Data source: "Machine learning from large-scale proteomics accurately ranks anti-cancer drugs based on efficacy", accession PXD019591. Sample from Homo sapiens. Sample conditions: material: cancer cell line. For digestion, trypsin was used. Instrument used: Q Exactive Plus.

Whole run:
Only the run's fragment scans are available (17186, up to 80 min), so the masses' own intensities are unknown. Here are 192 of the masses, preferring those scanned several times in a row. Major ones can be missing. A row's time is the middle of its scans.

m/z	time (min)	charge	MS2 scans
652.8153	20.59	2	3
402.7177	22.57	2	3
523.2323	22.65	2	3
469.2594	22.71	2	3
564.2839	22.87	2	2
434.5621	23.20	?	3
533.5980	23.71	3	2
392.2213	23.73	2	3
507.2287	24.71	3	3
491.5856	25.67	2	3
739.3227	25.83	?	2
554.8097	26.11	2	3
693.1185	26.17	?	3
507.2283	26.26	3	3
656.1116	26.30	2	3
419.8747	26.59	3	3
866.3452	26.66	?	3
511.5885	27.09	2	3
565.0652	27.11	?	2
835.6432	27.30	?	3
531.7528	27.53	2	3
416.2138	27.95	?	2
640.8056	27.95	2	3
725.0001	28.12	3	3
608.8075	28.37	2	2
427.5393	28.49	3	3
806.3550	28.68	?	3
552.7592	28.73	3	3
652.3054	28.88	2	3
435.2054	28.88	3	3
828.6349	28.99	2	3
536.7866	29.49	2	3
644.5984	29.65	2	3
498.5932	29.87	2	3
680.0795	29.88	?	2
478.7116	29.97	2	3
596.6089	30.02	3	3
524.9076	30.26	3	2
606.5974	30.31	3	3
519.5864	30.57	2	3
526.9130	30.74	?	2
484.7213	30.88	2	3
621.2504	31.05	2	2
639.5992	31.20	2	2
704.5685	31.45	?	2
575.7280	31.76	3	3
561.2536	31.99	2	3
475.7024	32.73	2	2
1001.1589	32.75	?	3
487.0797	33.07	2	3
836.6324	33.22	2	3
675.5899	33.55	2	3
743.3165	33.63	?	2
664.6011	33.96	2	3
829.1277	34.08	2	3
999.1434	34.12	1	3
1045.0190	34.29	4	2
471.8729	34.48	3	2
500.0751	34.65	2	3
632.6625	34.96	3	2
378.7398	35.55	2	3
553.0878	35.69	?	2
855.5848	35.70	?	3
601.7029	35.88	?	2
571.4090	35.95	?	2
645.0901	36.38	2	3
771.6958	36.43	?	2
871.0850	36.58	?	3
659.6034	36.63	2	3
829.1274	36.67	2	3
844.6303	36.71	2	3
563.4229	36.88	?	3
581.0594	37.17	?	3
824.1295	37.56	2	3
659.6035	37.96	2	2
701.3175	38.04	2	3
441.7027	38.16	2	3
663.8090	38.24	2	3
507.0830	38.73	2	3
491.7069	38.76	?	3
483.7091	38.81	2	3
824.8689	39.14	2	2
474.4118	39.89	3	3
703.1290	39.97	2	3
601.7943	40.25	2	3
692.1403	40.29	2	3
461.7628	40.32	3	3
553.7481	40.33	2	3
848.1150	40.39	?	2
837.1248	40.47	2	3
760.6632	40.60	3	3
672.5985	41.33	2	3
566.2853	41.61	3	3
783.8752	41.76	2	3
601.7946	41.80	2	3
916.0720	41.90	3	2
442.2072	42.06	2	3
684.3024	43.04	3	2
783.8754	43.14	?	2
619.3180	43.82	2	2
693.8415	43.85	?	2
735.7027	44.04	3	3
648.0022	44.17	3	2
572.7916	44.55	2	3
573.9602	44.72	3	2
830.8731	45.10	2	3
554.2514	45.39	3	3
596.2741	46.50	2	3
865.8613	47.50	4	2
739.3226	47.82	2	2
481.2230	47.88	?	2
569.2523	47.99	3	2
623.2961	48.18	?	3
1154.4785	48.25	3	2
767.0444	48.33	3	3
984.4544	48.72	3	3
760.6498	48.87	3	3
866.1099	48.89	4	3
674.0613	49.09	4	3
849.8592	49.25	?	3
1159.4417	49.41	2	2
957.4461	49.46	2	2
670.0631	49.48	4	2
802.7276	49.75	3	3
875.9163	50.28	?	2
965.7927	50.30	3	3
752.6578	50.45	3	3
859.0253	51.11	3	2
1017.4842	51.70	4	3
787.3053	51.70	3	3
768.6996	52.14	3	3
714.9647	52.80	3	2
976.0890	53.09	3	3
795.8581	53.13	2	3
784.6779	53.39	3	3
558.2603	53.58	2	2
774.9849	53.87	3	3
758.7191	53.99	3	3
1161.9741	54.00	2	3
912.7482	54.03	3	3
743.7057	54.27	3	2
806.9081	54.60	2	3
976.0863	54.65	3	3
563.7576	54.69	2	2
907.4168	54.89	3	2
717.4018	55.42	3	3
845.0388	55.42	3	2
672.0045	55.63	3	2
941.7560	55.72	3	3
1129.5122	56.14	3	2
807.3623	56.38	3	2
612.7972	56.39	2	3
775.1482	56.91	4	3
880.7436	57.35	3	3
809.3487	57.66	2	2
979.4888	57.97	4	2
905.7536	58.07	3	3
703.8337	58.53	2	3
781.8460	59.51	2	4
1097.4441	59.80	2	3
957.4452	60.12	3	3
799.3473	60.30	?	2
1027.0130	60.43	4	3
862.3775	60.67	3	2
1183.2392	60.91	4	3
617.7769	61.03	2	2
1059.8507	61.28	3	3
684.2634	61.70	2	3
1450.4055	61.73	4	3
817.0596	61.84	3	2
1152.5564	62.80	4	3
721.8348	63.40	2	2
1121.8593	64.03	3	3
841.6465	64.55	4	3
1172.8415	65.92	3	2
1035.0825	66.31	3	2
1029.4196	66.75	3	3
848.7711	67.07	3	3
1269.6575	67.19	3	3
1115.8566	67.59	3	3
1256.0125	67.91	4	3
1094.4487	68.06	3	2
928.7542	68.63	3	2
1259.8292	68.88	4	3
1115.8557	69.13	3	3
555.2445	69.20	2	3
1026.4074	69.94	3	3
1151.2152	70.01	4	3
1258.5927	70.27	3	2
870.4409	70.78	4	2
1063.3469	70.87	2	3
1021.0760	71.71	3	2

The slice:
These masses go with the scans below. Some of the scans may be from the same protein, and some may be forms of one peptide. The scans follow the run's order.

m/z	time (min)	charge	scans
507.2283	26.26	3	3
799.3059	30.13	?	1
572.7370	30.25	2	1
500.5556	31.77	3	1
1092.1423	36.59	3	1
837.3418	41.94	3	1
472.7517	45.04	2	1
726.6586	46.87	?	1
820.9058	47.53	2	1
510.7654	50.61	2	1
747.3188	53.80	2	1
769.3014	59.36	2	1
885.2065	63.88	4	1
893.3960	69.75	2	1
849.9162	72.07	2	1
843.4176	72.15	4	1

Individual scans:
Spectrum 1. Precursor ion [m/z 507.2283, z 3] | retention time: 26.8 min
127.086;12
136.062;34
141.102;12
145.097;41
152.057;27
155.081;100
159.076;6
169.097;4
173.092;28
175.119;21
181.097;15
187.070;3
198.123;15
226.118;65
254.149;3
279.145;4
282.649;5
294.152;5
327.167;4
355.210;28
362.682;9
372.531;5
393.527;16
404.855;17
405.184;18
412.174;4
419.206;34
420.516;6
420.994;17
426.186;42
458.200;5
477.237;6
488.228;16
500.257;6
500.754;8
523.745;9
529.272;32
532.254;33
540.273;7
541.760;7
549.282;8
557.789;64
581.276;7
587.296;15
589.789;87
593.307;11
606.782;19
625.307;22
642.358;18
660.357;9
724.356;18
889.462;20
Match: no reliable match

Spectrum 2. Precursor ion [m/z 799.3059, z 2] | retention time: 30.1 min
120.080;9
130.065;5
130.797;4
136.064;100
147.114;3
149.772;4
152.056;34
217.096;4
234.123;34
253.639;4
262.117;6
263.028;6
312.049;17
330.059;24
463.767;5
Match: NFYES[Phospho]DDDQKEK
Confidence: 30%
Other contenders: NFY[Phospho]ESDDDQKEK, 25%; anything else, 45%
Protein: AP-3 complex subunit beta-1 (AP3B1, O00203), if the peptide is right
Fragment annotation for the first candidate: 120.080 is immonium F | 147.114 is y1 | 234.123 is a2 | 262.117 is b2

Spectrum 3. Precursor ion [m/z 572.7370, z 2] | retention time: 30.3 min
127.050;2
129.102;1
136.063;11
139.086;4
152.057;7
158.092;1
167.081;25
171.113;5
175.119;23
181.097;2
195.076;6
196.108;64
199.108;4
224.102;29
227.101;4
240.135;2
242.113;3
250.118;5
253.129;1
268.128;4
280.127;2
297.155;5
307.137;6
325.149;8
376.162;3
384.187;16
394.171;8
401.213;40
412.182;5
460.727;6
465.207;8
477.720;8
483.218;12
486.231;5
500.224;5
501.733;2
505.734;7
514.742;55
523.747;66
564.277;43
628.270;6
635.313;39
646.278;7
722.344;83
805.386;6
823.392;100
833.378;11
Match: GS[Phospho]PTSAYPER
Confidence: 99%
Protein: Protein FAM83H (FAM83H, Q6ZRV2)
Fragment annotation: 127.050 is b2-98 | 158.092 is y1-17 | 171.113 is internal-PT-28 | 175.119 is y1 | 181.097 is internal-PT-18 | 199.108 is internal-PT | 224.102 is b3-98 | 227.101 is internal-PE | 325.149 is b4-98 | 384.187 is y3-17 | 401.213 is y3 | 412.182 is b5-98 | 460.727 is y8^2 | 483.218 is b6-98 | 523.747 is prec-98^2 | 564.277 is y4 | 635.313 is y5 | 646.278 is b7-98 | 722.344 is y6 | 805.386 is y7-18 | 823.392 is y7

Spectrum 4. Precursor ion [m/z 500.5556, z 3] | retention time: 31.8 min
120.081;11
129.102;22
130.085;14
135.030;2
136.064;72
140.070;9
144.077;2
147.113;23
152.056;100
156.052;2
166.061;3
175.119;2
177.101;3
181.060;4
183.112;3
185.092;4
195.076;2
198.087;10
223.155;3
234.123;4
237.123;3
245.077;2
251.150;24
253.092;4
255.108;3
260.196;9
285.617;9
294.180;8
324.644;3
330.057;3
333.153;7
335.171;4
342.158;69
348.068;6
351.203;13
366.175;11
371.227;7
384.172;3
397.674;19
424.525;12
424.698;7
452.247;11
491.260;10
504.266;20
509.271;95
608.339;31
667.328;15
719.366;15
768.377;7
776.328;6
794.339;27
Match: LHDSS[Phospho]GSQVGTGFK
Confidence: 35%
Other contenders: LHDS[Phospho]SGSQVGTGFK, 35%; LHDSSGS[Phospho]QVGTGFK, 25%
Protein: E3 SUMO-protein ligase RanBP2 (RANBP2, P49792)
Fragment annotation for the first candidate: 120.081 is immonium F | 129.102 is y1-18 | 130.085 is y1-17 | 147.113 is y1 | 223.155 is a2 | 251.150 is b2 | 253.092 is internal-HD | 294.180 is y2 | 351.203 is y3 | 366.175 is b3 | 397.674 is b8-98^2 | 452.247 is y4 | 491.260 is y5-18 | 509.271 is y5 | 608.339 is y6 | 719.366 is y7-17 | 794.339 is b8-98

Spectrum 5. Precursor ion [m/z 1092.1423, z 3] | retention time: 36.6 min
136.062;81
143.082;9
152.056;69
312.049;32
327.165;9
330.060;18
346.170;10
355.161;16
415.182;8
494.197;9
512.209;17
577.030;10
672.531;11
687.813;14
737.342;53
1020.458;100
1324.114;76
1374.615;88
Match: AGSSASS[Phospho]PPSASSSPHPSAAVPAADPADSASGSSNK
Confidence: 25%
Other contenders: AGSS[Phospho]ASSPPSASSSPHPSAAVPAADPADSASGSSNK, 10%; AGS[Phospho]SASSPPSASSSPHPSAAVPAADPADSASGSSNK, 10%; AGSSAS[Phospho]SPPSASSSPHPSAAVPAADPADSASGSSNK, 5%; anything else, 50%
Protein: Terminal nucleotidyltransferase 4B (TENT4B, Q8NDF8), if the peptide is right
Fragment annotation for the first candidate: 143.082 is internal-AA | 327.165 is internal-PSAA | 355.161 is internal-PAAD | 687.813 is y15^2 | 737.342 is y8 | 1020.458 is y11 | 1324.114 is y29^2 | 1374.615 is y15

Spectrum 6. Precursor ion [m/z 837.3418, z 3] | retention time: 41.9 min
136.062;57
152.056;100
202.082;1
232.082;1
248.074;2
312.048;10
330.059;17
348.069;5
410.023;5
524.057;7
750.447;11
Match: SNSQSDSHDEEVS[Phospho]PT[Phospho]PPNPVVK
Confidence: 20%
Other contenders: SNS[Phospho]QSDSHDEEVS[Phospho]PTPPNPVVK, 5%; SNSQS[Phospho]DSHDEEVS[Phospho]PTPPNPVVK, 5%; SNSQSDS[Phospho]HDEEVS[Phospho]PTPPNPVVK, 5%; anything else, 65%
Protein: cAMP-dependent protein kinase type I-beta regulatory subunit (PRKAR1B, P31321), if the peptide is right
Fragment annotation for the first candidate: 202.082 is b2 | 750.447 is y7

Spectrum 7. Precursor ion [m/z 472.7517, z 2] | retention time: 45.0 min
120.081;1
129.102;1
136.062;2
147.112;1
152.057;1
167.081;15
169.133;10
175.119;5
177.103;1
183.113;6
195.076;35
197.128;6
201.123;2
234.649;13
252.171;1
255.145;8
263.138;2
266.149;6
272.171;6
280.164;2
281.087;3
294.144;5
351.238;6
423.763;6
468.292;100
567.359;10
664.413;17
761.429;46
Match: LS[Phospho]PVPVPR
Confidence: 99%
Protein: Isoform 1 of RNA-binding protein Raly (RALY, Q9UKM9-2) (or a close relative)
Fragment annotation: 169.133 is internal-PV-28 | 175.119 is y1 | 183.113 is b2-98 | 197.128 is internal-PV | 234.649 is y4^2 | 255.145 is y2-17 | 272.171 is y2 | 280.164 is b3-98 | 281.087 is b2 | 423.763 is prec-98^2 | 468.292 is y4 | 567.359 is y5 | 664.413 is y6

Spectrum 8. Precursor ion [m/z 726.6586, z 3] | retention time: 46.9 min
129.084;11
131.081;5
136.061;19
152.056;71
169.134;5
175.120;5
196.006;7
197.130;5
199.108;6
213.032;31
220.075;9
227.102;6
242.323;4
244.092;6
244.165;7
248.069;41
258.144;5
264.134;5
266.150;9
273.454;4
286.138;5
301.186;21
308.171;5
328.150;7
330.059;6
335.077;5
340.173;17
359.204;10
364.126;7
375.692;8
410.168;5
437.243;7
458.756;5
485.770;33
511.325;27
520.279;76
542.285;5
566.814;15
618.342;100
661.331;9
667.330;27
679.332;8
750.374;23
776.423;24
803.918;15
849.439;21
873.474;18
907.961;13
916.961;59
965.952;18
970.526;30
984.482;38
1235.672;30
Match: SC[Carbamidomethyl]PETLTHAVGMSES[Phospho]PIGPK
Confidence: 55%
Other contenders: SC[Carbamidomethyl]PETLTHAVGMS[Phospho]ESPIGPK, 35%
Protein: Tensin-3 (TNS3, Q68CZ2)
Fragment annotation for the first candidate: 220.075 is a2 | 244.165 is y2 | 248.069 is b2 | 301.186 is y3 | 308.171 is internal-HAV | 328.150 is internal-PET | 511.325 is y5 | 542.285 is y11-98^2 | 803.918 is y16-98^2 | 916.961 is y18-98^2 | 965.952 is y18^2 | 984.482 is y10-98

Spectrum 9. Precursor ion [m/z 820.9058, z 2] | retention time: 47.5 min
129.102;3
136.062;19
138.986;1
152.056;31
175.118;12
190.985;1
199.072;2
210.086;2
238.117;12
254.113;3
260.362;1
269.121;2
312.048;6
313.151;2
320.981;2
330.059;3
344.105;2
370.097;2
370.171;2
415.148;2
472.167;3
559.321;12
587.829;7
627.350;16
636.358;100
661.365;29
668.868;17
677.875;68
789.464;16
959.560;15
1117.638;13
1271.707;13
Match: STT[Phospho]PGGTGIKPFLER
Confidence: 95%
Protein: Anillin (ANLN, Q9NQW6)
Fragment annotation: 175.118 is y1 | 313.151 is internal-PGGT | 370.097 is b3 | 370.171 is internal-PGGTG | 559.321 is y10^2 | 587.829 is y11^2 | 627.350 is y12-18^2 | 636.358 is y12^2 | 661.365 is y5 | 677.875 is y13-98^2 | 789.464 is y6 | 959.560 is y8 | 1117.638 is y10 | 1271.707 is y12

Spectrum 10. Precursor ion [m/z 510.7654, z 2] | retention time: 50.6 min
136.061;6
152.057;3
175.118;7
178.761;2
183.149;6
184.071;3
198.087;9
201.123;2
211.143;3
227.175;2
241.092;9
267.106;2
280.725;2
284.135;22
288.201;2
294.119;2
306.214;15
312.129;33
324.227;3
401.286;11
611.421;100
Match: GGS[Phospho]GAPILLR
Confidence: 99%
Protein: Persulfide dioxygenase ETHE1, mitochondrial (ETHE1, O95571)
Fragment annotation: 175.118 is y1 | 183.149 is internal-PI-28 | 184.071 is b3-98 | 211.143 is internal-PI | 227.175 is internal-IL | 241.092 is b4-98 | 288.201 is y2 | 306.214 is y5^2 | 312.129 is b5-98 | 324.227 is internal-PIL | 401.286 is y3 | 611.421 is y5

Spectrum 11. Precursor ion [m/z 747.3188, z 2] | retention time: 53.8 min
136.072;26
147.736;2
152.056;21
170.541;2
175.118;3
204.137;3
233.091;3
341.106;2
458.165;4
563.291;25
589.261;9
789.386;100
Match: YS[Phospho]SSSIPEPFGSR
Confidence: 30%
Other contenders: YSSSS[Phospho]IPEPFGSR, 25%; YSSS[Phospho]SIPEPFGSR, 20%; YSS[Phospho]SSIPEPFGSR, 10%
Protein: RelA-associated inhibitor (PPP1R13L, Q8WUF5)
Fragment annotation for the first candidate: 175.118 is y1 | 233.091 is b2-98 | 563.291 is y5 | 789.386 is y7

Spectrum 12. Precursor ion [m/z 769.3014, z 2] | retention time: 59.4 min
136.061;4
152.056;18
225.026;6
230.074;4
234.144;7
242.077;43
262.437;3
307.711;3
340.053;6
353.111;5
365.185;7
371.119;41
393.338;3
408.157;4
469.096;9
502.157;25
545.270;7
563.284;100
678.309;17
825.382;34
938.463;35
Match: S[Phospho]GDEMIFDPTMSK
Confidence: 99%
Protein: Eukaryotic translation initiation factor 2 subunit 2 (EIF2S2, P20042)
Fragment annotation: 225.026 is b2 | 234.144 is y2 | 242.077 is b3-98 | 340.053 is b3 | 365.185 is y3 | 371.119 is b4-98 | 469.096 is b4 | 502.157 is b5-98 | 545.270 is y5-18 | 563.284 is y5 | 678.309 is y6 | 825.382 is y7 | 938.463 is y8

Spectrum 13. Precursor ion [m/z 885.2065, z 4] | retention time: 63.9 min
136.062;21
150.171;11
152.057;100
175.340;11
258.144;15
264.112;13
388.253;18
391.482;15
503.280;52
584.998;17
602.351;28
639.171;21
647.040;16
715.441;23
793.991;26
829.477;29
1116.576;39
Match: KPVLPALTINPTIAEGPS[Phospho]PTSEGASEANLVDLQK
Confidence: 30%
Other contenders: KPVLPALT[Phospho]INPTIAEGPSPTSEGASEANLVDLQK, 10%; KPVLPALTINPTIAEGPSPTS[Phospho]EGASEANLVDLQK, 5%; KPVLPALTINPT[Phospho]IAEGPSPTSEGASEANLVDLQK, 5%; anything else, 50%
Protein: Dual specificity mitogen-activated protein kinase kinase 2 (MAP2K2, P36507), if the peptide is right
Fragment annotation for the first candidate: 258.144 is y2-17 | 388.253 is y3 | 503.280 is y4 | 602.351 is y5 | 715.441 is y6 | 829.477 is y7 | 1116.576 is y10

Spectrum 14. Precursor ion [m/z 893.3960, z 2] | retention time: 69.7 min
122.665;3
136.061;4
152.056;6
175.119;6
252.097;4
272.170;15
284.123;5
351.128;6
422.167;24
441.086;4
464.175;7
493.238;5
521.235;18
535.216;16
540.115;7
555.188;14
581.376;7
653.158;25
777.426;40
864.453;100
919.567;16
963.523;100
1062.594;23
Match: [Acetyl]-AC[Carbamidomethyl]S[Phospho]PDAVVSPSSAFLR
Confidence: 90%
Protein: Isoform 2 of Phosphorylase b kinase regulatory subunit beta (PHKB, Q93100-2)
Fragment annotation: 175.119 is y1 | 284.123 is internal-PDA | 441.086 is b3 | 540.115 is internal-C[Carbamidomethyl]S[Phospho]PD | 555.188 is b5-98 | 653.158 is b5 | 777.426 is y7 | 864.453 is y8 | 963.523 is y9 | 1062.594 is y10

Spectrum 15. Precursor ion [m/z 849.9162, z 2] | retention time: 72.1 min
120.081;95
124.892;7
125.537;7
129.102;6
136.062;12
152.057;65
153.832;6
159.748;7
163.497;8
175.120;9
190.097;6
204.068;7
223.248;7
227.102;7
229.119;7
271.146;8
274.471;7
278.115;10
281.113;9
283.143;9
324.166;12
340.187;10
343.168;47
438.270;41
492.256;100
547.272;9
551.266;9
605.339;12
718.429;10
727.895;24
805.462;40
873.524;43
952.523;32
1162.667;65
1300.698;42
Match: AGPGSS[Phospho]PLFSLLPGYR
Confidence: 80%
Other contenders: AGPGS[Phospho]SPLFSLLPGYR, 20%
Protein: Nonsense-mediated mRNA decay factor SMG9 (SMG9, Q9H0W8)
Fragment annotation for the first candidate: 120.081 is immonium F | 175.120 is y1 | 283.143 is b4 | 492.256 is y4 | 605.339 is y5 | 718.429 is y6 | 805.462 is y7 | 952.523 is y8 | 1162.667 is y10

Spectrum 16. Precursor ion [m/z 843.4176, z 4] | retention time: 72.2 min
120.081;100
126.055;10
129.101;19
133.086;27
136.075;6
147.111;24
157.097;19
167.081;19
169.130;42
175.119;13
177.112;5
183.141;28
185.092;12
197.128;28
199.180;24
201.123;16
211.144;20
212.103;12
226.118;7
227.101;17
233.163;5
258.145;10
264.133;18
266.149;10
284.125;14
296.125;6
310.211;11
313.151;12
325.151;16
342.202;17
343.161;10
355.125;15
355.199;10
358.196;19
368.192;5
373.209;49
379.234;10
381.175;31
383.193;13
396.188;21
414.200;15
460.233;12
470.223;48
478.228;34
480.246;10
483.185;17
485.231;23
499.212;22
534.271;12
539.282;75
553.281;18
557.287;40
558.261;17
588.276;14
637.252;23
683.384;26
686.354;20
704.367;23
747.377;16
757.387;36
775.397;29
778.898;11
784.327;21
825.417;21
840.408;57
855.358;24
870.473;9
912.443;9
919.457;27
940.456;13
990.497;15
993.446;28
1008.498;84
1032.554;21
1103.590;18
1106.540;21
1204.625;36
Match: ILDPNTGEPAPVLSSPPPADVSTFLAFPS[Phospho]PEK
Confidence: 90%
Protein: Ran GTPase-activating protein 1 (RANGAP1, P46060)
Fragment annotation: 120.081 is immonium F | 129.101 is y1-18 | 147.111 is y1 | 157.097 is internal-SP-28 | 167.081 is internal-SP-18 | 185.092 is internal-SP | 197.128 is internal-PV | 199.180 is a2 | 201.123 is internal-LS | 212.103 is internal-PN | 227.101 is internal-EP | 258.145 is y2-18 | 266.149 is internal-PAP | 284.125 is internal-GEP | 310.211 is internal-PVL | 313.151 is internal-PNT | 342.202 is b3 | 355.199 is y3-18 | 373.209 is y3 | 381.175 is internal-PPAD | 383.193 is internal-PADV | 470.223 is internal-PADVS | 478.228 is internal-PPPAD | 480.246 is internal-PPADV | 499.212 is internal-PNTGE | 539.282 is y5-98 | 558.261 is y9^2 | 637.252 is y5 | 686.354 is y6-98 | 757.387 is y7-98 | 784.327 is y6 | 840.408 is b8 | 855.358 is y7 | 870.473 is y8-98 | 919.457 is b9-18 | 940.456 is y17^2 | 990.497 is b10-18 | 1008.498 is b10 | 1204.625 is b12

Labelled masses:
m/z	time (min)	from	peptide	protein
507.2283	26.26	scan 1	unlabelled	-
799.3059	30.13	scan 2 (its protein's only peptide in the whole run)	NFYES[Phospho]DDDQKEK (only a guess)	AP3B1, if the peptide is right (rests on one peptide)
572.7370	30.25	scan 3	GS[Phospho]PTSAYPER	FAM83H
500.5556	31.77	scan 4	LHDSS[Phospho]GSQVGTGFK (site uncertain)	RANBP2
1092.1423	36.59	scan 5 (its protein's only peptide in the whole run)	AGSSASS[Phospho]PPSASSSPHPSAAVPAADPADSASGSSNK (only a guess)	TENT4B, if the peptide is right (rests on one peptide)
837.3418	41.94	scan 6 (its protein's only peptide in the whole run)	SNSQSDSHDEEVS[Phospho]PT[Phospho]PPNPVVK (only a guess)	PRKAR1B, if the peptide is right (rests on one peptide)
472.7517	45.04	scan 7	LS[Phospho]PVPVPR	RALY (or a close relative)
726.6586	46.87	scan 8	SC[Carbamidomethyl]PETLTHAVGMSES[Phospho]PIGPK (site uncertain)	TNS3
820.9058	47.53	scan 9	STT[Phospho]PGGTGIKPFLER	ANLN
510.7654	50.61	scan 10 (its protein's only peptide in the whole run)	GGS[Phospho]GAPILLR	ETHE1 (rests on one peptide)
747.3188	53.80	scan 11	YS[Phospho]SSSIPEPFGSR (site uncertain)	PPP1R13L
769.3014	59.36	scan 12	S[Phospho]GDEMIFDPTMSK	EIF2S2
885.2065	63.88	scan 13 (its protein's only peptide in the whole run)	KPVLPALTINPTIAEGPS[Phospho]PTSEGASEANLVDLQK (only a guess)	MAP2K2, if the peptide is right (rests on one peptide)
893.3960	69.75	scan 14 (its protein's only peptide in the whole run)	[Acetyl]-AC[Carbamidomethyl]S[Phospho]PDAVVSPSSAFLR	PHKB (rests on one peptide)
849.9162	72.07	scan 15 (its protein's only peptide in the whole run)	AGPGSS[Phospho]PLFSLLPGYR (site uncertain)	SMG9 (rests on one peptide)
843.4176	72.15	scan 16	ILDPNTGEPAPVLSSPPPADVSTFLAFPS[Phospho]PEK	RANGAP1